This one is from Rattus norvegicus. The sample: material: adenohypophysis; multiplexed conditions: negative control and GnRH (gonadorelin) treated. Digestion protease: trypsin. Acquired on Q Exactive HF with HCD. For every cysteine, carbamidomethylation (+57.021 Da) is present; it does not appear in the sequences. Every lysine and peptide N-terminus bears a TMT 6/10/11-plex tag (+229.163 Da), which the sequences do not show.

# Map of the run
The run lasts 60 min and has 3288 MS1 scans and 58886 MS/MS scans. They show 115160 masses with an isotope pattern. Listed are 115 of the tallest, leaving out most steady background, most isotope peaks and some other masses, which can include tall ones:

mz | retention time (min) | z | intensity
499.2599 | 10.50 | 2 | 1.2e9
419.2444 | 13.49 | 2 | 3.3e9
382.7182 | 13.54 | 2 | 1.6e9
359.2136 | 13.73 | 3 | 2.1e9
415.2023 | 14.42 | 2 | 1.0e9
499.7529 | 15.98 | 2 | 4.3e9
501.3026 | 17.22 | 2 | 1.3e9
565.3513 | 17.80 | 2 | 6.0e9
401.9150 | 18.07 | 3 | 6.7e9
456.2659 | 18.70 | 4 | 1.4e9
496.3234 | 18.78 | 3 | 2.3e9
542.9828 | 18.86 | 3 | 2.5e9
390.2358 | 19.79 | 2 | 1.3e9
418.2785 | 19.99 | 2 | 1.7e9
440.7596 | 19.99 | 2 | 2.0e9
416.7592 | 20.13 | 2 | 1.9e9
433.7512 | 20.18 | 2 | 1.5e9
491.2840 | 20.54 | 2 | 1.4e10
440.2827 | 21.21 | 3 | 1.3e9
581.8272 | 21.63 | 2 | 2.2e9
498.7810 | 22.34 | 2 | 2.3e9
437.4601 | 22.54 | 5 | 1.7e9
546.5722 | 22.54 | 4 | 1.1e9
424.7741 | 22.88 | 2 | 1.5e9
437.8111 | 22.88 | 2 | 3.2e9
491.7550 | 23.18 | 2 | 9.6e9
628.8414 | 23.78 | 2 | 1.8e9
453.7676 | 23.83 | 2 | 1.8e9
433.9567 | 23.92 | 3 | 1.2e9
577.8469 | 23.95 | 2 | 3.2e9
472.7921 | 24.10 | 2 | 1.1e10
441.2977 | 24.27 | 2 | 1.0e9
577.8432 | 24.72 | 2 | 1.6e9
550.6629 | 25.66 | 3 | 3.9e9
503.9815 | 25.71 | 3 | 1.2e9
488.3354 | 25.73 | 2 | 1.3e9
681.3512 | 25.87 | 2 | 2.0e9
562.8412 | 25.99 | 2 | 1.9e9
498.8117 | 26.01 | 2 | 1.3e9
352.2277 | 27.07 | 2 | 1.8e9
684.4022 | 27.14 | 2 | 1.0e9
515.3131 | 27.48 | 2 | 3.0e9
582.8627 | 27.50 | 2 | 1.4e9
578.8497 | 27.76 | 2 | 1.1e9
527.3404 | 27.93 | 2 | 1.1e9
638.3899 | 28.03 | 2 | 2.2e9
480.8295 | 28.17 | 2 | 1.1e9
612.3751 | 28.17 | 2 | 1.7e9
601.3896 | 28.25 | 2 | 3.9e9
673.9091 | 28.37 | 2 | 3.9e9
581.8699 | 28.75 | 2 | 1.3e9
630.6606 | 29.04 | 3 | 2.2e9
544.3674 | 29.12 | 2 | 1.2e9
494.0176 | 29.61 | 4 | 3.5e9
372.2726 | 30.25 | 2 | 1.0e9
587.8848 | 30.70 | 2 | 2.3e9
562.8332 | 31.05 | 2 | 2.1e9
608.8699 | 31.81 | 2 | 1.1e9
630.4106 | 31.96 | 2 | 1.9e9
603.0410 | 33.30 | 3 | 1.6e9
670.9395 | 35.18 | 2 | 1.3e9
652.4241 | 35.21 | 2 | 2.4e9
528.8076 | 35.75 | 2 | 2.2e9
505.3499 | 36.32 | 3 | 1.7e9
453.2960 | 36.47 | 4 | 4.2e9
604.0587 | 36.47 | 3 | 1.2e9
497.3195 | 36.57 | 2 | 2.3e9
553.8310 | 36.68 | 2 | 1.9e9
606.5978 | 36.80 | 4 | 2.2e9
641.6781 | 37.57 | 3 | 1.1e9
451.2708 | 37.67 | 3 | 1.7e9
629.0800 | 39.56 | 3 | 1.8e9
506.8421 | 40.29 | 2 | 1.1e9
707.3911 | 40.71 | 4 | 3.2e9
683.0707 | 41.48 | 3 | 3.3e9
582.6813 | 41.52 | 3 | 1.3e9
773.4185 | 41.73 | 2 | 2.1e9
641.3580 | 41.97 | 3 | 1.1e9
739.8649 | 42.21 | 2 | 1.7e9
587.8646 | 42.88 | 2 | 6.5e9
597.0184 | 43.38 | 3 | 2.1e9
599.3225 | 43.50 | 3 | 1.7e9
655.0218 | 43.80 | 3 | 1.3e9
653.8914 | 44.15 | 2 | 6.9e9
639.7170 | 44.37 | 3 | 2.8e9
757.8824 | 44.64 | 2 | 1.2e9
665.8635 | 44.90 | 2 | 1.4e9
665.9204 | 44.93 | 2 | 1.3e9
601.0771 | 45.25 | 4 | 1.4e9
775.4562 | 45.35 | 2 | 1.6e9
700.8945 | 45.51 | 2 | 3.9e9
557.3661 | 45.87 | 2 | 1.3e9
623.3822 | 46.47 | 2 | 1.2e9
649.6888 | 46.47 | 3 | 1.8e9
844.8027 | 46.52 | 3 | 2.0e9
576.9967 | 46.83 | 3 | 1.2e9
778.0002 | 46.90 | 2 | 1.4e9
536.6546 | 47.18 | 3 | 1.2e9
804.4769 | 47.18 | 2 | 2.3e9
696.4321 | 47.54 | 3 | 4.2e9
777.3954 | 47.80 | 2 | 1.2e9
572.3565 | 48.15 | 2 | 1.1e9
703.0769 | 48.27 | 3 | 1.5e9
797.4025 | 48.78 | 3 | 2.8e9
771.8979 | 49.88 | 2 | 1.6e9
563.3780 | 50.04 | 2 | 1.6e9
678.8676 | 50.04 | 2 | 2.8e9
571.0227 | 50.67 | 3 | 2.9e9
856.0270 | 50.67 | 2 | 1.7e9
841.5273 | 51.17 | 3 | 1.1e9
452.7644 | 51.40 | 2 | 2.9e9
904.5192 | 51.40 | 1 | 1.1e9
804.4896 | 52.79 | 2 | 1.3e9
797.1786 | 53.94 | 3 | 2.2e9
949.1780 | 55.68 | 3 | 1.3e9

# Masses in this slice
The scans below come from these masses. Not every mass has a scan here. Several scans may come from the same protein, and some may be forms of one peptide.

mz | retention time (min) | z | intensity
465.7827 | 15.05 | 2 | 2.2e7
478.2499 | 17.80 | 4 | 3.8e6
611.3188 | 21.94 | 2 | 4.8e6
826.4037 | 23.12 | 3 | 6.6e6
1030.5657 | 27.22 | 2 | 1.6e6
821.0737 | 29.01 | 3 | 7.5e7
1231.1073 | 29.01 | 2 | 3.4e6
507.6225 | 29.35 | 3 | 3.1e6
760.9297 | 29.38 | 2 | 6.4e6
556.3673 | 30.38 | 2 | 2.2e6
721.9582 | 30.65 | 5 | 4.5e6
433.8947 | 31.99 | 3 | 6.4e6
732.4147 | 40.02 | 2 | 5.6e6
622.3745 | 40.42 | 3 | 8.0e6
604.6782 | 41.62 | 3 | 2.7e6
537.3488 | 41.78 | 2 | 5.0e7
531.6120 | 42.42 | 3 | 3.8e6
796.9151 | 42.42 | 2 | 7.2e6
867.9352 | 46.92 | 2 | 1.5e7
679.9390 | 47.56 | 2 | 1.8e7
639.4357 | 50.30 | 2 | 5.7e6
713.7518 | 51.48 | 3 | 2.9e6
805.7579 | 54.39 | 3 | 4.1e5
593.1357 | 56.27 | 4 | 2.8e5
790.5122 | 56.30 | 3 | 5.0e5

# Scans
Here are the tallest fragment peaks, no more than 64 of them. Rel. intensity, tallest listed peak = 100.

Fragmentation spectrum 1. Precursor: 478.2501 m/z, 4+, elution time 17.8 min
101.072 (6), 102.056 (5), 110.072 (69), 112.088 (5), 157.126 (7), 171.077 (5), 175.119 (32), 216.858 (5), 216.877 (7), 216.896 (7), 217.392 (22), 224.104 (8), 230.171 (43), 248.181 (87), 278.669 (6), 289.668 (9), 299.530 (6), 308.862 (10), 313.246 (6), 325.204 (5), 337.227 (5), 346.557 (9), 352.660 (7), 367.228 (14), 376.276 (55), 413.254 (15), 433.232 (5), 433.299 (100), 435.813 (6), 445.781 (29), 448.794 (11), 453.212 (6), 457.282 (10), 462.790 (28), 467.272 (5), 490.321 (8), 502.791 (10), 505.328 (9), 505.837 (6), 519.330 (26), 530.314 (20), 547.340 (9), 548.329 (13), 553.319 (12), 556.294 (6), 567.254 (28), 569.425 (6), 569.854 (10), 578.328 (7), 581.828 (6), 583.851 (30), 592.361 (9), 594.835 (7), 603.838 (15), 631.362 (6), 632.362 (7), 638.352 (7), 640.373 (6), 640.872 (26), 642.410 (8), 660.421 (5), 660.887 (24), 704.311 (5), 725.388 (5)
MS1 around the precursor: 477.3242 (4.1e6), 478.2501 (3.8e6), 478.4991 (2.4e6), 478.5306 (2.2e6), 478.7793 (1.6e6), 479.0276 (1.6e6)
Leading candidate: KWCATTHNYDR
Conf.: 99%
Peak identities:
110.072	imm. H
112.088	imm. R-17
175.119	y1
230.171	whole tag
352.660	y5^2
453.212	y3
467.272	b3^2
502.791	b4^2
553.319	b5^2
567.254	y4
594.835	b6-18^2
603.838	b6^2
704.311	y5

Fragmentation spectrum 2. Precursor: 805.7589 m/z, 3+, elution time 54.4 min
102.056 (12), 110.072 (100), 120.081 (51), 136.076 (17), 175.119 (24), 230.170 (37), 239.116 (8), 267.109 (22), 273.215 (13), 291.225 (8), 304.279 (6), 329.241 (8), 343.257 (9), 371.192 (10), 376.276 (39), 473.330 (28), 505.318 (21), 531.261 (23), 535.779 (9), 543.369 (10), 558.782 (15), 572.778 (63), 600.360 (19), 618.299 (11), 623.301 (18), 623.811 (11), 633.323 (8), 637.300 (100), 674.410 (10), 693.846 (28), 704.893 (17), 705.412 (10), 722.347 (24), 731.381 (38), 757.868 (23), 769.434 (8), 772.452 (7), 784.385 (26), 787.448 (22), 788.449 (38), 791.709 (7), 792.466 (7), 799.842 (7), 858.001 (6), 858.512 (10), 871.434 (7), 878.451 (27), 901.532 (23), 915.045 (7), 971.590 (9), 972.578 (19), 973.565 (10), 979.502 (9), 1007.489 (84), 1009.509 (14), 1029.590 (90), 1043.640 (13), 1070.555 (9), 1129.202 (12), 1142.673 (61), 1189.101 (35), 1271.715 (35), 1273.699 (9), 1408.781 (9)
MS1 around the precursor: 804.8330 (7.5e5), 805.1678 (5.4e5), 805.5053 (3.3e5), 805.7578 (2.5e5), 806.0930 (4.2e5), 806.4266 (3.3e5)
Leading candidate: DADSLFEHELGALNMAALLR
Conf.: 99%
Peak identities:
102.056	imm. E
110.072	imm. H
120.081	imm. F
175.119	y1
230.170	whole tag
239.116	int(EH-28)
267.109	int(EH)
371.192	int(ELGA)
531.261	b3
543.369	y5
572.778	b8^2
618.299	b4
637.300	b9^2
674.410	y6
693.846	b10^2
704.893	y13^2
722.347	b11^2
731.381	b5
757.868	b12^2
788.449	y7
871.434	b14^2
878.451	b6
901.532	y8
972.578	y9
979.502	a7
1007.489	b7
1029.590	y10
1142.673	y11
1271.715	y12
1408.781	y13

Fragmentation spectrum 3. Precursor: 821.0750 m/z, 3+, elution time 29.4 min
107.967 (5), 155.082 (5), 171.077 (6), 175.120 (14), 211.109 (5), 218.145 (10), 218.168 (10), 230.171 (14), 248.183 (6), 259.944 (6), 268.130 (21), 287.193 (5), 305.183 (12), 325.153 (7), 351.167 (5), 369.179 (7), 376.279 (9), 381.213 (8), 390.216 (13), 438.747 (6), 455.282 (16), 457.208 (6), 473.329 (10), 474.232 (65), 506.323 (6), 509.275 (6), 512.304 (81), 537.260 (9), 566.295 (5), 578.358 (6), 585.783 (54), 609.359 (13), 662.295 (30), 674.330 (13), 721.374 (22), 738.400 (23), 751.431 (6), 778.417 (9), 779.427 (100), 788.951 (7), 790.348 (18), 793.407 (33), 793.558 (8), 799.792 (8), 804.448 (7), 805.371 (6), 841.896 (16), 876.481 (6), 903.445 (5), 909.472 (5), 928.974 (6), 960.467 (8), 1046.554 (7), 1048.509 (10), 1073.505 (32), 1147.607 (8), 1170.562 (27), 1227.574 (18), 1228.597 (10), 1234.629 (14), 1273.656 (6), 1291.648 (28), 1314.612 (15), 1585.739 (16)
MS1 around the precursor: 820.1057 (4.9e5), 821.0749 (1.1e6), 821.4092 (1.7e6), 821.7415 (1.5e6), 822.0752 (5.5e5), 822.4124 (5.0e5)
Leading candidate: GPAGPP[Oxidation]GPP[Oxidation]GTSGPP[Oxidation]GLQGMP[Oxidation]GER
Conf.: 75%
Alternative assignments: anything else (confidence 25%)
Peak identities:
155.082	int(GP)
171.077	int(P[Oxidation]G)
175.120	y1
211.109	int(PP[Oxidation])
230.171	whole tag
268.130	int(GPP[Oxidation])
287.193	b1
325.153	int(GPP[Oxidation]G)
369.179	int(PP[Oxidation]GT)
381.213	int(PP[Oxidation]GL)
455.282	b3
457.208	y4-17
474.232	y4
509.275	int(PP[Oxidation]GLQ)
512.304	b4
537.260	y10^2
566.295	int(PP[Oxidation]GLQG)
585.783	y11^2
609.359	b5
662.295	y6
751.431	a7
779.427	b7
790.348	y7
841.896	y17^2
876.481	b8
903.445	y8
960.467	y9
1046.554	b10
1073.505	y10
1147.607	b11
1170.562	y11
1227.574	y12
1234.629	b12
1273.656	b13-18
1291.648	b13
1314.612	y13
1585.739	y16

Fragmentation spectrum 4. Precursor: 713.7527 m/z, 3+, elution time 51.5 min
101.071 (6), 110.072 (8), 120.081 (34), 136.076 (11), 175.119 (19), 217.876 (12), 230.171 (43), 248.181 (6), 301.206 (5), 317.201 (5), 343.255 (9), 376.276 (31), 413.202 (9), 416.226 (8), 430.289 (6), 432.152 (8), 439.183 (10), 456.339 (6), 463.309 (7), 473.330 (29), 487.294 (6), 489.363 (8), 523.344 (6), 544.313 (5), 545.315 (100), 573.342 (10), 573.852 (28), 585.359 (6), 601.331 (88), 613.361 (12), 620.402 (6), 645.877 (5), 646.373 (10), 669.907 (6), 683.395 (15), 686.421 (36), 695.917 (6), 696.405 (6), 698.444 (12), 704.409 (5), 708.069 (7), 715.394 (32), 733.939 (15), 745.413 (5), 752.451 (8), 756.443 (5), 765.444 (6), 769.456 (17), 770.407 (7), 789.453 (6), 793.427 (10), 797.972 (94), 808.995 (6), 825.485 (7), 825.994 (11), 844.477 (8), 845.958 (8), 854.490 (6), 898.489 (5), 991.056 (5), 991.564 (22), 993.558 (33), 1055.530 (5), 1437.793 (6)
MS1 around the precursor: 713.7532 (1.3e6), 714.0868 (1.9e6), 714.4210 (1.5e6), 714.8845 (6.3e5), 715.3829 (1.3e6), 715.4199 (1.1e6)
Leading candidate: SLDPFKPFIIFSNR
Conf.: 99%
Peak identities:
120.081	imm. F
175.119	y1
230.171	whole tag
317.201	b1
430.289	b2
545.315	b3
573.852	b6^2
613.361	b7-18^2
695.917	b8^2
708.069	precursor-17^3
752.451	b9^2
789.453	y11-17^2
797.972	y11^2
808.995	b10^2
993.558	y8

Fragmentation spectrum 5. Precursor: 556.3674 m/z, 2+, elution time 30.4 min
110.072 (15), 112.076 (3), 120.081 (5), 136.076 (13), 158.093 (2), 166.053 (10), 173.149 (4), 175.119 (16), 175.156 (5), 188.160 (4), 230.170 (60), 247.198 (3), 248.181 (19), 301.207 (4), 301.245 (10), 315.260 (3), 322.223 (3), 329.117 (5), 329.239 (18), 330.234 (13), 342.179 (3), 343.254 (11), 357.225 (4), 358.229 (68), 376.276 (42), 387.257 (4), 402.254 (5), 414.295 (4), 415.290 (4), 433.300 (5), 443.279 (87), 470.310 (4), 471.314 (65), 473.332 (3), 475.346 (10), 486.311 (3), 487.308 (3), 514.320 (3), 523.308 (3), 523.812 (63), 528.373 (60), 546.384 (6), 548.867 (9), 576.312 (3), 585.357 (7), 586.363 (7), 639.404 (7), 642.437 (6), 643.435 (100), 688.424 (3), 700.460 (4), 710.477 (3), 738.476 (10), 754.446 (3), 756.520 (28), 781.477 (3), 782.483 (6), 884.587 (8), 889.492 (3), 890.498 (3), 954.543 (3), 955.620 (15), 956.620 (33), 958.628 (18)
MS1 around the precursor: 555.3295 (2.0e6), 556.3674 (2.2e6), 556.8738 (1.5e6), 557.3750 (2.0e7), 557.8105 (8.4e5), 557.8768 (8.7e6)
Leading candidate: none found

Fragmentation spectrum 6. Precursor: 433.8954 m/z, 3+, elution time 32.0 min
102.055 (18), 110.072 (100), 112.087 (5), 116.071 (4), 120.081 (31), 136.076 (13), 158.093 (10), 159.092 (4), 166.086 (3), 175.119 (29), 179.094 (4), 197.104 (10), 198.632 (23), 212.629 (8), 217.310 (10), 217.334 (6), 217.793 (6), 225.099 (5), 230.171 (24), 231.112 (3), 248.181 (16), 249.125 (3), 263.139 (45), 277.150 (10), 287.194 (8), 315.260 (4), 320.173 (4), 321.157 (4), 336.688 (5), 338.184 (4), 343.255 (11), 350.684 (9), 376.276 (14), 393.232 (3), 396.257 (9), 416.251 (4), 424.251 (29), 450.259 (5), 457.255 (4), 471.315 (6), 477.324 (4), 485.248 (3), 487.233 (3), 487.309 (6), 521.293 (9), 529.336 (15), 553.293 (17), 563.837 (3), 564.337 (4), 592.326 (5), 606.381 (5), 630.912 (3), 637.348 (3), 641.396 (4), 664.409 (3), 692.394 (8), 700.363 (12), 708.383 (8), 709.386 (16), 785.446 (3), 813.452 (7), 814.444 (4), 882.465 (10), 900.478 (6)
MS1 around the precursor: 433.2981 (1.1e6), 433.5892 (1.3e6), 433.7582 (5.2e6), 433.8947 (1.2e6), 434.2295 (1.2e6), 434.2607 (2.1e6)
Leading candidate: GHEFLSHPF
Conf.: 99%
Peak identities:
102.055	imm. E
110.072	imm. H
120.081	imm. F
166.086	y1
197.104	int(SH-28)
212.629	b2^2
225.099	int(SH)
230.171	whole tag
263.139	y2
277.150	b3^2
287.194	b1
320.173	int(LSH-18)
338.184	int(LSH)
350.684	b4^2
396.257	a2
424.251	b2
485.248	int(FLSH)
487.233	y4
553.293	b3
700.363	b4
785.446	a5
813.452	b5
882.465	b6-18
900.478	b6

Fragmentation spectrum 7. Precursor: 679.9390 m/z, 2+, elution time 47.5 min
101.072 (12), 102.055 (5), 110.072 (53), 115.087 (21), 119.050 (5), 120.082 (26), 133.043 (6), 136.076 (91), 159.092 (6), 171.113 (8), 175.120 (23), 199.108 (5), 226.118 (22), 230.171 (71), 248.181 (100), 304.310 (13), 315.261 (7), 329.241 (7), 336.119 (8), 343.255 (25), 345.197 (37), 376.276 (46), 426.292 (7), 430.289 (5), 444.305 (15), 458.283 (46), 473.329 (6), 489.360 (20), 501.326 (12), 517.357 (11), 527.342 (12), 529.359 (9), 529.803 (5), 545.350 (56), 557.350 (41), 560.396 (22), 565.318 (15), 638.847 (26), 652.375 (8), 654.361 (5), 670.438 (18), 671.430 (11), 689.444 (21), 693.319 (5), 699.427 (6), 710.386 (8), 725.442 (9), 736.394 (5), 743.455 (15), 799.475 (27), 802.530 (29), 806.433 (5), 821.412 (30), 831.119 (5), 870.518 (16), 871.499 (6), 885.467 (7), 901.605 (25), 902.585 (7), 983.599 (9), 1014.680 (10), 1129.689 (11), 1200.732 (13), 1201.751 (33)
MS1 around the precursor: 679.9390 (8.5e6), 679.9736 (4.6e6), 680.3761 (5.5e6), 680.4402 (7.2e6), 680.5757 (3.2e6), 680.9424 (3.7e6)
Leading candidate: DLVIEALK
Conf.: 99%
Peak identities:
102.055	imm. E
230.171	whole tag
345.197	b1
376.276	y1
430.289	a2
458.283	b2
489.360	y2
529.359	a3
557.350	b3
560.396	y3
670.438	b4
671.430	precursor-17^2
689.444	y4
799.475	b5
802.530	y5
870.518	b6
901.605	y6
983.599	b7
1014.680	y7

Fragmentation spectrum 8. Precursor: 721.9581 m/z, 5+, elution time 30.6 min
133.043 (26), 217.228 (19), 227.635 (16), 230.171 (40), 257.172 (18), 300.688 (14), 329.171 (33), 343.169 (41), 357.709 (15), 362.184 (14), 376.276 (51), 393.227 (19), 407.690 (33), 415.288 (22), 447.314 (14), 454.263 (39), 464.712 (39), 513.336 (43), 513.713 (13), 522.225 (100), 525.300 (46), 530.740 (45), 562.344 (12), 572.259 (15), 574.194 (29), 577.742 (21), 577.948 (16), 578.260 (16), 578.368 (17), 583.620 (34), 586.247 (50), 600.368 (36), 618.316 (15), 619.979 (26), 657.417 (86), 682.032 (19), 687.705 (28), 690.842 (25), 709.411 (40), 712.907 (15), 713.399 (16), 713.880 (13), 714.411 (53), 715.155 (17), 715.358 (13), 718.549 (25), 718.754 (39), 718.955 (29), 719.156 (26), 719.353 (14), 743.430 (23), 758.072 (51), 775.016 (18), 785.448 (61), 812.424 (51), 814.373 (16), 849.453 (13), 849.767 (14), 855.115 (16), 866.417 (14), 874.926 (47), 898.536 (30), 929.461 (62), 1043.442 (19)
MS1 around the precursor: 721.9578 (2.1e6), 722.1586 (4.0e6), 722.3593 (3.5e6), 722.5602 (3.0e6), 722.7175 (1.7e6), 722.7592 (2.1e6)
Leading candidate: SHACENDQYGKPGGCSDICLLANSHK
Conf.: 99%
Peak identities:
133.043	imm. C(cam)
227.635	b2^2
230.171	whole tag
257.172	y2^2
300.688	y3^2
343.169	b4^2
357.709	y4^2
376.276	y1
393.227	y5^2
407.690	b5^2
415.288	int(GK)
454.263	b2
464.712	b6^2
513.336	y2
513.713	b7-17^2
522.225	b7^2
525.300	b3
574.194	int(PGGCSD)
577.742	b8-17^2
583.620	b11^3
600.368	y3
619.979	y15^3
714.411	y4
718.549	precursor-17^5
718.754	precursor-17^5+i
718.955	precursor-17^5+2i
719.156	precursor-17^5+3i
758.072	y17^3
785.448	y5
812.424	y18^3
814.373	b5
855.115	y19^3
866.417	b11-17^2
874.926	b11^2
898.536	y6
929.461	y15^2
1043.442	b7

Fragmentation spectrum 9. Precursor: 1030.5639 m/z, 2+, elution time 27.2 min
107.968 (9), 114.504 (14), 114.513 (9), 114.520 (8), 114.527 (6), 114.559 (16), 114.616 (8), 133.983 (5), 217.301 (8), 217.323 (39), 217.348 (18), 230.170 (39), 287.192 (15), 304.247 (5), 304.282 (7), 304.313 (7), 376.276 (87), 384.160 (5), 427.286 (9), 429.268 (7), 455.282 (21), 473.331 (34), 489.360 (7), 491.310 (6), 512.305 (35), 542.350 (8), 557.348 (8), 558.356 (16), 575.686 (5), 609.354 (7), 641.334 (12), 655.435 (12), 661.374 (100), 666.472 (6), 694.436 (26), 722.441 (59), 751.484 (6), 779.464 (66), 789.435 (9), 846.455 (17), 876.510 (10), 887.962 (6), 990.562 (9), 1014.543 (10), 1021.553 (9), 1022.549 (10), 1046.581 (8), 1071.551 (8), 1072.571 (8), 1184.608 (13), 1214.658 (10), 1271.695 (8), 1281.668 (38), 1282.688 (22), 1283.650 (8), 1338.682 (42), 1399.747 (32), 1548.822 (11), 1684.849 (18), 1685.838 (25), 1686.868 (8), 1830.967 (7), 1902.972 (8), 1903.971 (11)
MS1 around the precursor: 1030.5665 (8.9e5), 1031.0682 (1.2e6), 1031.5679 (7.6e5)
Leading candidate: GPAGPIGPP[Oxidation]GPAGQP[Oxidation]GDK
Conf.: 75%
Alternative assignments: anything else (confidence 25%)
Peak identities:
230.170	whole tag
287.192	b1
376.276	y1
427.286	a3
455.282	b3
491.310	y2
512.305	b4
609.354	b5
641.334	y11^2
661.374	y4
722.441	b6
779.464	b7
789.435	y5
846.455	y6
876.510	b8
1014.543	y8
1021.553	precursor-18^2
1046.581	b10
1071.551	y9
1184.608	y10
1214.658	b12
1271.695	b13
1281.668	y11
1338.682	y12
1399.747	b14
1548.822	y14
1684.849	b17

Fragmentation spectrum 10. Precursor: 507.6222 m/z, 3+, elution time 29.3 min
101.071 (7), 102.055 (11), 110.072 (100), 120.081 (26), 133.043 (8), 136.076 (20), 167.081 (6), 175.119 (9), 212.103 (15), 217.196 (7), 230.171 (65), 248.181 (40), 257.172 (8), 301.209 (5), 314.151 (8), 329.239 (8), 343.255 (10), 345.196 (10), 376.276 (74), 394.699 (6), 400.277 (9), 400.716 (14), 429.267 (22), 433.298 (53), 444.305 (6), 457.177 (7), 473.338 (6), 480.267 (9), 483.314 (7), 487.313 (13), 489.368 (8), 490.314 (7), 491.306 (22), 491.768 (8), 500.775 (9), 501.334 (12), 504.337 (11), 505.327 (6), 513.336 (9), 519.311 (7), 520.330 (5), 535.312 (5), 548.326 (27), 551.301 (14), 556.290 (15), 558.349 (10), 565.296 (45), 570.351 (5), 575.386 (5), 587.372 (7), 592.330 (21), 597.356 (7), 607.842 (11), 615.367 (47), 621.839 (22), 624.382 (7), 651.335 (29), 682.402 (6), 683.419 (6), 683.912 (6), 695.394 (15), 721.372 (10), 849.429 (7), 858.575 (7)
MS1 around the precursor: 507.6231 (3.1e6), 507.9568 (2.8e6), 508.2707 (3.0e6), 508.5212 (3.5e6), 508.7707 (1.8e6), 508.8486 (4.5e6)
Leading candidate: VATNPNFDGK
Conf.: 99%
Peak identities:
120.081	imm. F
230.171	whole tag
329.239	b1
376.276	y1
400.277	b2
433.298	y2
483.314	b3-18
548.326	y3
587.372	a4
597.356	b4-18
615.367	b4
695.394	y4

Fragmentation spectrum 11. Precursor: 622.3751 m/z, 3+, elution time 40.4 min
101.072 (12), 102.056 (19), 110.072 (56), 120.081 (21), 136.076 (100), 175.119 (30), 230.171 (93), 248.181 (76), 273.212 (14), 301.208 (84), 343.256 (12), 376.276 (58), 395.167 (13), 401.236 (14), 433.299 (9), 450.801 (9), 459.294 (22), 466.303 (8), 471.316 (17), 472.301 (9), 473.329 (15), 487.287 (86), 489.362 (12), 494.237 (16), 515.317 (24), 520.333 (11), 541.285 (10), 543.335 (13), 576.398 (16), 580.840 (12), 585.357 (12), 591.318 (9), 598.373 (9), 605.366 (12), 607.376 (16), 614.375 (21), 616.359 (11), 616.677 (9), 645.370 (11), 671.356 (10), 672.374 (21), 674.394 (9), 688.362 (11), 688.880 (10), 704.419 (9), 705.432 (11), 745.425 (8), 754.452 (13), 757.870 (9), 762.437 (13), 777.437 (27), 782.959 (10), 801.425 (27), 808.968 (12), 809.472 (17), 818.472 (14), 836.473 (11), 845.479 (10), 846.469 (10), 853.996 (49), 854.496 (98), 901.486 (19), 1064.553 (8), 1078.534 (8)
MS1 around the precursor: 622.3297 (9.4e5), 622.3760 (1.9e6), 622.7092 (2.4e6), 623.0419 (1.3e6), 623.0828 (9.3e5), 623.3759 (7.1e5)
Leading candidate: ALKEEMESLK
Conf.: 98%
Peak identities:
102.056	imm. E
230.171	whole tag
273.212	a1
301.208	b1
376.276	y1
450.801	b4^2
489.362	y2
515.317	b5^2
576.398	y3
580.840	b6^2
616.359	precursor-18^3
645.370	b7^2
688.880	b8^2
705.432	y4
745.425	b9^2
782.959	y9^2
818.472	y5-18
836.473	y5

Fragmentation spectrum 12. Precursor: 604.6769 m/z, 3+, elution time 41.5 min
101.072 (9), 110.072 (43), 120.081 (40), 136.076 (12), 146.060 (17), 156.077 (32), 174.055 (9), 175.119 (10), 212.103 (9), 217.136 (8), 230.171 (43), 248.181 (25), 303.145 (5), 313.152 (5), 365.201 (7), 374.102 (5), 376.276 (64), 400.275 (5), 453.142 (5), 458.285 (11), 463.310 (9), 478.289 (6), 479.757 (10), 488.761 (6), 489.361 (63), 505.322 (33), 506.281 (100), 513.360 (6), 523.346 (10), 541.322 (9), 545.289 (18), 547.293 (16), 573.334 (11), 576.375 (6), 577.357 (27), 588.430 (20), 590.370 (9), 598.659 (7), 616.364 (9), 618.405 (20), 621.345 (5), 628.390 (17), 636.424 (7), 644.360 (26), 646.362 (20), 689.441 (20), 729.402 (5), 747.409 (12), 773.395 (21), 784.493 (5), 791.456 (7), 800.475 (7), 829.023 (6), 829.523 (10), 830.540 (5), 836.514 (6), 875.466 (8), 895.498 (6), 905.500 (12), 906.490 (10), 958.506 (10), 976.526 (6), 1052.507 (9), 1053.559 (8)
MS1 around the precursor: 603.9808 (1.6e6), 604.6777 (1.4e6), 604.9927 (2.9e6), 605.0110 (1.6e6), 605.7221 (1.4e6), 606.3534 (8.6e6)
Leading candidate: TTDVTQTFAIEK
Conf.: 99%
Peak identities:
101.072	imm. Q
120.081	imm. F
230.171	whole tag
376.276	y1
505.322	y2
547.293	b3
618.405	y3
646.362	b4
689.441	y4
729.402	b5-18
747.409	b5
836.514	y5
875.466	b6
958.506	b7-18
976.526	b7

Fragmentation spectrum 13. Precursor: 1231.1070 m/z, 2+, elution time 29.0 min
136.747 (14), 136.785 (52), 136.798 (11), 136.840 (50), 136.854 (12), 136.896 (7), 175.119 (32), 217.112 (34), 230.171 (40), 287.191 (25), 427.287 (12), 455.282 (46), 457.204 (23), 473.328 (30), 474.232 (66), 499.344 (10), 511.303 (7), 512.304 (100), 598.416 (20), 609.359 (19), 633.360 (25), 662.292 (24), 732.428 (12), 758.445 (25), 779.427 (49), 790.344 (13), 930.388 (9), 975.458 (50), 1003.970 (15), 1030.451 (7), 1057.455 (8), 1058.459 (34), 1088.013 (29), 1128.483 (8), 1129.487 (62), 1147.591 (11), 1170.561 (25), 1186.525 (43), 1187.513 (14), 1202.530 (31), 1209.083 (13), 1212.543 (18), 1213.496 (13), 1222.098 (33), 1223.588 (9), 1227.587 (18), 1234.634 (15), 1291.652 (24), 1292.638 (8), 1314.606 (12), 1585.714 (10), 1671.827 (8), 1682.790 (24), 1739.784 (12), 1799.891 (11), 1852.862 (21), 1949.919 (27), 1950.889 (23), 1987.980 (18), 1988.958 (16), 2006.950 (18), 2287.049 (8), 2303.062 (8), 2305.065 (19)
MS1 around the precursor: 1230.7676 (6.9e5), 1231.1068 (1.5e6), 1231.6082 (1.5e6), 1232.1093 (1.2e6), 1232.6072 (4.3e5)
Leading candidate: GPAGPP[Oxidation]GPP[Oxidation]GTSGPP[Oxidation]GLQGMP[Oxidation]GER
Conf.: 70%
Alternative assignments: anything else (confidence 30%)
Peak identities:
175.119	y1
230.171	whole tag
287.191	b1
427.287	a3
455.282	b3
457.204	y4-17
474.232	y4
512.304	b4
609.359	b5
662.292	y6
779.427	b7
790.344	y7
975.458	y20^2
1003.970	y21^2
1088.013	y23^2
1147.591	b11
1170.561	y11
1222.098	precursor-18^2
1227.587	y12
1234.634	b12
1291.652	b13
1314.606	y13
1585.714	y16
1671.827	b17
1682.790	y17
1739.784	y18
1799.891	b18
1852.862	y19
1949.919	y20
1987.980	b20
2006.950	y21
2287.049	b23

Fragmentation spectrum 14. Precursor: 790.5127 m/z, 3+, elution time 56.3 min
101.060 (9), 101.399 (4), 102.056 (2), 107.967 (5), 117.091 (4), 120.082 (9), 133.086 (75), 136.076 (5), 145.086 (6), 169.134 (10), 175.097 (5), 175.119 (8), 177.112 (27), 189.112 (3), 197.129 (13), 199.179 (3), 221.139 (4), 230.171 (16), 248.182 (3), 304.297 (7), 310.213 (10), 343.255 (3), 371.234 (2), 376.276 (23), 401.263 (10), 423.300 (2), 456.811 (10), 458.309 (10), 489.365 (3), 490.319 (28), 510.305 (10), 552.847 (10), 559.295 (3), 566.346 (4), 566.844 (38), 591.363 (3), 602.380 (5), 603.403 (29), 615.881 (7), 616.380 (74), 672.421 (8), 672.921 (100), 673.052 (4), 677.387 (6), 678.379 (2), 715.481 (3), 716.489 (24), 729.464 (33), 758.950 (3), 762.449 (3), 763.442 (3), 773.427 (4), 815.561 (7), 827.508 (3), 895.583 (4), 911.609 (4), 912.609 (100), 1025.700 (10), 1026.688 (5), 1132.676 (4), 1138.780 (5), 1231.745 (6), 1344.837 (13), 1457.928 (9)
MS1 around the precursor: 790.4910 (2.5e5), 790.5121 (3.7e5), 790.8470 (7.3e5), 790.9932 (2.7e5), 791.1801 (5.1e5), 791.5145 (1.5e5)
Leading candidate: VKDSMLVLLPVLLNK
Conf.: 99%
Peak identities:
169.134	int(PV-28)
197.129	int(PV)
230.171	whole tag
310.213	int(LPV)
376.276	y1
401.263	b3^2
423.300	int(VLLP)
456.811	y6^2
490.319	y2
510.305	b5^2
566.844	b6^2
603.403	y3
616.380	b7^2
672.921	b8^2
716.489	y4
729.464	b9^2
815.561	y5
895.583	y6-17
912.609	y6
1025.700	y7
1132.676	b6
1138.780	y8
1231.745	b7
1344.837	b8
1457.928	b9

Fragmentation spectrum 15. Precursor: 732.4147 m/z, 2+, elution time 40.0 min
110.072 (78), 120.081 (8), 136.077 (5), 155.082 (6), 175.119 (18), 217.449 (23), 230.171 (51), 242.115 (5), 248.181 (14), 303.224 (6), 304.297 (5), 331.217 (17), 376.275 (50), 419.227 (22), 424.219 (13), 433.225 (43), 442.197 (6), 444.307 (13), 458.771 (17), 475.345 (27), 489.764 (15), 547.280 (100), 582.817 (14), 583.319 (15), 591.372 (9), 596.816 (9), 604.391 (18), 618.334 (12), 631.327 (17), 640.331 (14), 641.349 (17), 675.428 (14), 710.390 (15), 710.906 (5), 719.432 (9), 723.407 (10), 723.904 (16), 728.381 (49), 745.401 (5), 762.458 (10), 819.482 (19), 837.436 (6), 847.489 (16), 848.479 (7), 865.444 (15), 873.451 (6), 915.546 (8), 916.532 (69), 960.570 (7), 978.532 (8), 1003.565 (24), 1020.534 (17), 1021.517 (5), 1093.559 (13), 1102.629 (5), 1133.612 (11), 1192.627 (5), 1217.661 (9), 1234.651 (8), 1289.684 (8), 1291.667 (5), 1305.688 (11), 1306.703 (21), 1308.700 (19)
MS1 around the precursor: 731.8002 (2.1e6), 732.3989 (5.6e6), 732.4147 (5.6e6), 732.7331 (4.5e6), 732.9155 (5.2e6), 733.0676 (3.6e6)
Leading candidate: TIFQQITNNR
Conf.: 99%
Peak identities:
120.081	imm. F
175.119	y1
230.171	whole tag
303.224	a1
331.217	b1
444.307	b2
591.372	b3
719.432	b4
723.407	precursor-18^2
723.904	precursor-17^2
728.381	y6-17
745.401	y6
847.489	b5
873.451	y7
960.570	b6
1020.534	y8
1133.612	y9
1289.684	b9

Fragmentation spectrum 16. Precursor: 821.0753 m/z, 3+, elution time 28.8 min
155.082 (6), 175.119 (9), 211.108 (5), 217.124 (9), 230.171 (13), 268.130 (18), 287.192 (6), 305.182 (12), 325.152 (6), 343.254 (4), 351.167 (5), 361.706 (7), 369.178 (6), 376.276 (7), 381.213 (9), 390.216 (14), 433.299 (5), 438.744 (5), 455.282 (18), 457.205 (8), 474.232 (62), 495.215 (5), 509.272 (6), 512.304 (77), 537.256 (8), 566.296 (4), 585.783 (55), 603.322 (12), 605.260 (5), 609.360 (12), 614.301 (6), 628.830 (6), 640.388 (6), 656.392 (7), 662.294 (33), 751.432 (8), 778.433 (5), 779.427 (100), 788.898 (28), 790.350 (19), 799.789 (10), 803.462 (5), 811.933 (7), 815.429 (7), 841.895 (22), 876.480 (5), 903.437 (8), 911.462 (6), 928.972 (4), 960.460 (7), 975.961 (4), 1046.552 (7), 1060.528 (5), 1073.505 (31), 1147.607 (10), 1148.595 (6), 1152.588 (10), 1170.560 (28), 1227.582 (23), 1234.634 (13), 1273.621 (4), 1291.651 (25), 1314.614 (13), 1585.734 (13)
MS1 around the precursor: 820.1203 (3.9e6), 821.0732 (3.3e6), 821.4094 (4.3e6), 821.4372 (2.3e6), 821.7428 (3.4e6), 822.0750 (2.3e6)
Leading candidate: GPAGPP[Oxidation]GPP[Oxidation]GTSGPP[Oxidation]GLQGMP[Oxidation]GER
Conf.: 75%
Alternative assignments: anything else (confidence 25%)
Peak identities:
155.082	int(GP)
175.119	y1
211.108	int(PP[Oxidation])
230.171	whole tag
268.130	int(GPP[Oxidation])
287.192	b1
325.152	int(GPP[Oxidation]G)
369.178	int(PP[Oxidation]GT)
381.213	int(PP[Oxidation]GL)
455.282	b3
457.205	y4-17
474.232	y4
509.272	int(PP[Oxidation]GLQ)
512.304	b4
537.256	y10^2
566.296	int(PP[Oxidation]GLQG)
585.783	y11^2
609.360	b5
662.294	y6
751.432	a7
779.427	b7
790.350	y7
841.895	y17^2
876.480	b8
903.437	y8
960.460	y9
1046.552	b10
1073.505	y10
1147.607	b11
1170.560	y11
1227.582	y12
1234.634	b12
1291.651	b13
1314.614	y13
1585.734	y16

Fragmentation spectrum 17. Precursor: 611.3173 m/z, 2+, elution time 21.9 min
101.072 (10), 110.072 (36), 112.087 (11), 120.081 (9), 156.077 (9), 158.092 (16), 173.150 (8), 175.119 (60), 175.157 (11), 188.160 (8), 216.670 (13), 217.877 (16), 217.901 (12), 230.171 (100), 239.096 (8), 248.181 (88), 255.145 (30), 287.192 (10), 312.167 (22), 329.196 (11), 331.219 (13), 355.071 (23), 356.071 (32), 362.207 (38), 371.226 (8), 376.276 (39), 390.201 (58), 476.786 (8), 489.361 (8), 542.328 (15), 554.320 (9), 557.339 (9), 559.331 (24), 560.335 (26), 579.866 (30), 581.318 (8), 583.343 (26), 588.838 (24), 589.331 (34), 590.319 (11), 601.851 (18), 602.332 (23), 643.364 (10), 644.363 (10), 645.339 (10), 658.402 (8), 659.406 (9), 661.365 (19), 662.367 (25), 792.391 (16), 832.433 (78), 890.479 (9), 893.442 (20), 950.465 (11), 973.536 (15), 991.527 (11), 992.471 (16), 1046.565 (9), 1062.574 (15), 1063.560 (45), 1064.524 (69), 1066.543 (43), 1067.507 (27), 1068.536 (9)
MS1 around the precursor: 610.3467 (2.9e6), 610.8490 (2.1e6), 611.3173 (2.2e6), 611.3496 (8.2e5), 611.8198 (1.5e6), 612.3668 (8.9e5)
Leading candidate: CPTGFTGPR
Conf.: 99%
Peak identities:
112.087	imm. R-17
120.081	imm. F
158.092	y1-17
175.119	y1
230.171	whole tag
255.145	y2-17
312.167	y3-17
329.196	y3
362.207	a1
390.201	b1
792.391	b5
832.433	y8
893.442	b6
950.465	b7

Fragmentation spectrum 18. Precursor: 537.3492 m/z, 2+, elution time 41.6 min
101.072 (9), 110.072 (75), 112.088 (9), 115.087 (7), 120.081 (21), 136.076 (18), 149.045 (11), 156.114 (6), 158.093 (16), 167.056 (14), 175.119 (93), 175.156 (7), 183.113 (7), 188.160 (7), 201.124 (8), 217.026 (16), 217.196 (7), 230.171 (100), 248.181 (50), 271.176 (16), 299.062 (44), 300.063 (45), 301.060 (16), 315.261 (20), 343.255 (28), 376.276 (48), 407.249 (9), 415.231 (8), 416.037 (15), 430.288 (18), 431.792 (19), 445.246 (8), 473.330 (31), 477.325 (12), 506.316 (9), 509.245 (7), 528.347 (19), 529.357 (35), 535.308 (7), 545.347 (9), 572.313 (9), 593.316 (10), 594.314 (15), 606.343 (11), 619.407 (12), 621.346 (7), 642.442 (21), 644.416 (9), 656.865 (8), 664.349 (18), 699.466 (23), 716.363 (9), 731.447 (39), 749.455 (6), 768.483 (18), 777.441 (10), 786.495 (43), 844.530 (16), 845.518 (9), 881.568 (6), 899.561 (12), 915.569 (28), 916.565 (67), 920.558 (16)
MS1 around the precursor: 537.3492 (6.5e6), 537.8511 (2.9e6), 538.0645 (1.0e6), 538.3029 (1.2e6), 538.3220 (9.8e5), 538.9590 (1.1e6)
Leading candidate: LSVIGSIR
Conf.: 99%
Peak identities:
112.088	imm. R-17
158.093	y1-17
175.119	y1
230.171	whole tag
271.176	y2-17
315.261	a1
343.255	b1
415.231	y4-17
430.288	b2
528.347	precursor-18^2
529.357	b3
545.347	y5
642.442	b4
644.416	y6
699.466	b5
731.447	y7
768.483	b6-18
786.495	b6
881.568	b7-18

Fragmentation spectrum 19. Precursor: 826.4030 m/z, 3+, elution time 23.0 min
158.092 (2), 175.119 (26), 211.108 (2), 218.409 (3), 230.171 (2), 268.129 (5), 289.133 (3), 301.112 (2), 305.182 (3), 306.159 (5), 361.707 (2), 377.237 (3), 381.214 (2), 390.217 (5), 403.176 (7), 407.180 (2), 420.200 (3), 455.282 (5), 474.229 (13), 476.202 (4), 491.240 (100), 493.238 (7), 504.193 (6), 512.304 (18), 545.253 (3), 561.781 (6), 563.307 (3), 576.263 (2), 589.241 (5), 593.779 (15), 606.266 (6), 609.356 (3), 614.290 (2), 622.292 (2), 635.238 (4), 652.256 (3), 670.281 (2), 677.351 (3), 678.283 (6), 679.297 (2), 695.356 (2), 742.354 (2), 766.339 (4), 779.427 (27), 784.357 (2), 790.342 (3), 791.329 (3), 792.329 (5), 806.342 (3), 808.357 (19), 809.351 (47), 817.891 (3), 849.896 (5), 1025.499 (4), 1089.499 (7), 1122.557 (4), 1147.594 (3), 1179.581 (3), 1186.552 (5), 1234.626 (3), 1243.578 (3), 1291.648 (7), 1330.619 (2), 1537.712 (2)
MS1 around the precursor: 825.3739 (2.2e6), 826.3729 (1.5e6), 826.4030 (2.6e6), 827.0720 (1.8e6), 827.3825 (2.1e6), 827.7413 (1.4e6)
Leading candidate: GPAGPP[Oxidation]GPP[Oxidation]GTSGPP[Oxidation]GLQGM[Oxidation]P[Oxidation]GER
Conf.: 70%
Alternative assignments: anything else (confidence 30%)
Peak identities:
158.092	y1-17
175.119	y1
230.171	whole tag
268.129	int(GPP[Oxidation])
381.214	int(PP[Oxidation]GL)
455.282	b3
474.229	y4
493.238	int(PAGPP[Oxidation]G)
512.304	b4
545.253	y10^2
561.781	y11-64^2
593.779	y11^2
609.356	b5
614.290	y6-64
622.292	y12^2
678.283	y6
779.427	b7
806.342	y7
817.891	y17-64^2
849.896	y17^2
1025.499	y10-64
1089.499	y10
1122.557	y11-64
1147.594	b11
1179.581	y12-64
1186.552	y11
1234.626	b12
1243.578	y12
1291.648	b13

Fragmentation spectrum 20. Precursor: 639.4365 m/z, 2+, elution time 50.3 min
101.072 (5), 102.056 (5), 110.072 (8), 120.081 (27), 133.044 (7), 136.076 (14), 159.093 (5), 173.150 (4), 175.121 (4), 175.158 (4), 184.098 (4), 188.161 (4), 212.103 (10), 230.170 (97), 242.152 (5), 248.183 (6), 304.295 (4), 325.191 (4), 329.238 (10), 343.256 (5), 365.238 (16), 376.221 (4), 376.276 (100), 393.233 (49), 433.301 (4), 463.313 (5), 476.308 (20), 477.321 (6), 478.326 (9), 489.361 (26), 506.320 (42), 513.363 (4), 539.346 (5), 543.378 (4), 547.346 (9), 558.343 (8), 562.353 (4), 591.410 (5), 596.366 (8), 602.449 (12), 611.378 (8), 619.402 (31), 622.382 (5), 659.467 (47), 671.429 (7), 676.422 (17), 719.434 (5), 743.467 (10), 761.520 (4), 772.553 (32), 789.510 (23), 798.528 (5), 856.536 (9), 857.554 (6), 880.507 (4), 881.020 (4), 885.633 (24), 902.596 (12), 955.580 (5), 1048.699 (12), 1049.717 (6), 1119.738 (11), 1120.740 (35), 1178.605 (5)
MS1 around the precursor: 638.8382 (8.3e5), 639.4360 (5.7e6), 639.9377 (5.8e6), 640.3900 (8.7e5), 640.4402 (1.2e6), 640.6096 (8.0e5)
Leading candidate: YLLGLIK
Conf.: 99%
Peak identities:
136.076	imm. Y
230.170	whole tag
365.238	a1
376.276	y1
393.233	b1
478.326	a2
489.361	y2
506.320	b2
591.410	a3
602.449	y3
619.402	b3
659.467	y4
676.422	b4
761.520	a5
772.553	y5
789.510	b5
885.633	y6
902.596	b6

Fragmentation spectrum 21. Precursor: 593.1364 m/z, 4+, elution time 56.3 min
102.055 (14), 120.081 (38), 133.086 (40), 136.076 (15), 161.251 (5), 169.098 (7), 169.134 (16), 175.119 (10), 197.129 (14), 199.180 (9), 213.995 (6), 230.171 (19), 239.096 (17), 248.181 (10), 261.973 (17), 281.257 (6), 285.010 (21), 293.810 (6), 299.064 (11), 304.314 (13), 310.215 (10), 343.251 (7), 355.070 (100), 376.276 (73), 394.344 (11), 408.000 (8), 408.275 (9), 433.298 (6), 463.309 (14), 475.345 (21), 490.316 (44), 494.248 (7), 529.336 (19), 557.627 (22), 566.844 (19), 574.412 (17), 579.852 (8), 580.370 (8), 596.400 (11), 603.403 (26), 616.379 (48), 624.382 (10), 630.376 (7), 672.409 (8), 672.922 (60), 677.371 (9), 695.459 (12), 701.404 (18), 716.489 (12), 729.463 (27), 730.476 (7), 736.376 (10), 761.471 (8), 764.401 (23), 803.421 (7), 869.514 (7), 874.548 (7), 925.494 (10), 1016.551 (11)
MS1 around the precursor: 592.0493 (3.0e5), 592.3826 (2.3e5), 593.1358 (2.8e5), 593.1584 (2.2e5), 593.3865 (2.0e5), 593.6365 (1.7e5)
Same neutral mass as scan 14, at another charge and at about the same time. Shared peaks include that scan's b6^2, b7^2, b8^2, b9^2, y1, y2, y3 and y4.
Leading candidate: VKDSMLVLLPVLLNK
Conf.: 99%
Peak identities:
230.171	whole tag
310.215	int(LPV)
376.276	y1
490.316	y2
566.844	b6^2
603.403	y3
616.379	b7^2
672.922	b8^2
716.489	y4
729.463	b9^2

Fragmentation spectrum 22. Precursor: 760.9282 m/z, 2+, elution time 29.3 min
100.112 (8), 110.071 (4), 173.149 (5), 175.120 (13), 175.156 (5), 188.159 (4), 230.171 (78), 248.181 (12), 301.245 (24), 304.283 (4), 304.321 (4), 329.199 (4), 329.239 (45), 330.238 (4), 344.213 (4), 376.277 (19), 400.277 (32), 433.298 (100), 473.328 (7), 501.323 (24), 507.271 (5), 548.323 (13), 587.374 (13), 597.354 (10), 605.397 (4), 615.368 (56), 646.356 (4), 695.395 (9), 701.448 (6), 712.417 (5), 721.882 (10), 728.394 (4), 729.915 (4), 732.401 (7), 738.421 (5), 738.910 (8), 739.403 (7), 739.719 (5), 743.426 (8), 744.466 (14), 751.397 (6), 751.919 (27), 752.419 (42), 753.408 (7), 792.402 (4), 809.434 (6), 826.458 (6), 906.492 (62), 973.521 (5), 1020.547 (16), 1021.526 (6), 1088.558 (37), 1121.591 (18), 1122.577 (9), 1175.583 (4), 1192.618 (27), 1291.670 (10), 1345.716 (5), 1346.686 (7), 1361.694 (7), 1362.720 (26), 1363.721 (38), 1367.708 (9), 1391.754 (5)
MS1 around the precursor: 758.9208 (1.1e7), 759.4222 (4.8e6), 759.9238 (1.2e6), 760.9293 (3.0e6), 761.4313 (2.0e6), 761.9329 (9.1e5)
The same neutral mass as scan 10, in a different charge state and at about the same time. Recurring here: that scan's b1, b2, b4, y1, y2, y3 and y4.
Leading candidate: VATNPNFDGK
Conf.: 99%
Peak identities:
230.171	whole tag
301.245	a1
329.239	b1
376.277	y1
400.277	b2
433.298	y2
473.328	a3
501.323	b3
548.323	y3
587.374	a4
597.354	b4-18
615.368	b4
695.395	y4
712.417	b5
751.919	precursor-18^2
752.419	precursor-17^2
792.402	y5-17
809.434	y5
826.458	b6
906.492	y6
973.521	b7
1020.547	y7
1088.558	b8
1121.591	y8
1175.583	y9-17
1192.618	y9

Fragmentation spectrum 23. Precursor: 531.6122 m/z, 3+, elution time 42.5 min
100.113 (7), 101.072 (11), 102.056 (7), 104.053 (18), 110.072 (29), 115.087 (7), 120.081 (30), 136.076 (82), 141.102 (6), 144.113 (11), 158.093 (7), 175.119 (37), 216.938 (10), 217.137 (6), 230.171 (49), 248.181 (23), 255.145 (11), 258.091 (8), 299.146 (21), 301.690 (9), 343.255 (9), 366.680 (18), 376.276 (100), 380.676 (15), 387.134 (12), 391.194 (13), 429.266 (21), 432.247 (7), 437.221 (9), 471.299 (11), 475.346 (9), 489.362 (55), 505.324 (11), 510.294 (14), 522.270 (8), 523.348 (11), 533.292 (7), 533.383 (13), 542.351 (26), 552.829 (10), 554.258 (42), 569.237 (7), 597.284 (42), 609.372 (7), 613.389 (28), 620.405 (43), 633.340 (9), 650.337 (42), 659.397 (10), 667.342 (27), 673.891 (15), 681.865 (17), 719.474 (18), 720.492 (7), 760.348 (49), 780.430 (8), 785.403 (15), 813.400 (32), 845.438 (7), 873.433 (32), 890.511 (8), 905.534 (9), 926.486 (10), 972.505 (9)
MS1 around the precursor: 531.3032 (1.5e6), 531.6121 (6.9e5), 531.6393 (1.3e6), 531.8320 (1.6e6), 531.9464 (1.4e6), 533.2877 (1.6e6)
Leading candidate: EYAGYLLYSER
Conf.: 99%
Peak identities:
102.056	imm. E
136.076	imm. Y
158.093	y1-17
175.119	y1
230.171	whole tag
391.194	y3
554.258	y4
650.337	b4
667.342	y5
780.430	y6
785.403	a5
813.400	b5
926.486	b6
Another precursor seems to contribute: HDDYLVMLK, charge 3, m/z 531.30; its peaks: y1 376.276, y2 489.362, b3 597.284, y3 620.405, y4 719.474, b4 760.348, b5 873.433, b6 972.505

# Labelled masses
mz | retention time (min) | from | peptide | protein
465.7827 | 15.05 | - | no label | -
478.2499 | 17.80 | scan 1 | KWCATTHNYDR | Hgfac
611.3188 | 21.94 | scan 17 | CPTGFTGPR | Lrp1
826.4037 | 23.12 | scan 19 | GPAGPP[Oxidation]GPP[Oxidation]GTSGPP[Oxidation]GLQGM[Oxidation]P[Oxidation]GER (uncertain) | Col3a1, if the peptide is right
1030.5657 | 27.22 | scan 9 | GPAGPIGPP[Oxidation]GPAGQP[Oxidation]GDK (uncertain) | Col3a1, if the peptide is right
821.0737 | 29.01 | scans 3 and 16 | GPAGPP[Oxidation]GPP[Oxidation]GTSGPP[Oxidation]GLQGMP[Oxidation]GER (uncertain) | Col3a1, if the peptide is right
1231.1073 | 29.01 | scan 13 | GPAGPP[Oxidation]GPP[Oxidation]GTSGPP[Oxidation]GLQGMP[Oxidation]GER (uncertain) | Col3a1, if the peptide is right
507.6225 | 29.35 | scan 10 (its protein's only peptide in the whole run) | VATNPNFDGK | Atl1 (rests on one peptide)
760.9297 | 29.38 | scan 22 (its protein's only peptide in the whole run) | VATNPNFDGK | Atl1 (rests on one peptide)
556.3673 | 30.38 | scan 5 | no label | -
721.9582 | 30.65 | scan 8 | SHACENDQYGKPGGCSDICLLANSHK | Lrp1
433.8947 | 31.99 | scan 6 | GHEFLSHPF | Lrp1
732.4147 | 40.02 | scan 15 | TIFQQITNNR | Fbxo10
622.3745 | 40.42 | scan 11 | ALKEEMESLK | Cttnbp2nl
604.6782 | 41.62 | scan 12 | TTDVTQTFAIEK | Hgfac
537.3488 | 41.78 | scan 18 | LSVIGSIR | Lrp1
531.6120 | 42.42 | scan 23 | EYAGYLLYSER | Lrp1
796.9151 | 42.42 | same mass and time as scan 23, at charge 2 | EYAGYLLYSER | Lrp1
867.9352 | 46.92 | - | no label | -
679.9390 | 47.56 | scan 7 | DLVIEALK | Cttnbp2nl
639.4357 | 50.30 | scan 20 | YLLGLIK | Fbxo10
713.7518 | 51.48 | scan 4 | SLDPFKPFIIFSNR | Lrp1
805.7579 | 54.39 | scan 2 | DADSLFEHELGALNMAALLR | Zc3h13
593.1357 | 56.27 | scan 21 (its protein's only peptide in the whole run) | VKDSMLVLLPVLLNK | Stxbp3 (rests on one peptide)
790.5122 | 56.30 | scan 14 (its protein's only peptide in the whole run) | VKDSMLVLLPVLLNK | Stxbp3 (rests on one peptide)

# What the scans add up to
- Scans 1 and 12: 2 peptides of Hepatocyte growth factor activator serine protease (Hgfac, F7ELL4). These scans cover residues 166-176 and 506-517 of its 691 residues.
- Scans 4, 6, 8, 17, 18 and 23: 6 peptides of Prolow-density lipoprotein receptor-related protein 1 (Lrp1, G3V928). These scans cover residues 476-501, 1264-1277, 1475-1483, 2197-2207, 4067-4074 and 4259-4267 of its 4545 residues.
- Scans 7 and 11: 2 peptides of CTTNBP2 N-terminal like (Cttnbp2nl, A0ABK0LXY2). These scans cover residues 64-71 and 300-309 of its 676 residues.
- Scans 15 and 20: 2 peptides of F-box protein 10 (Fbxo10, A0ABK0LMG6). These scans cover residues 304-310 and 901-910 of its 982 residues.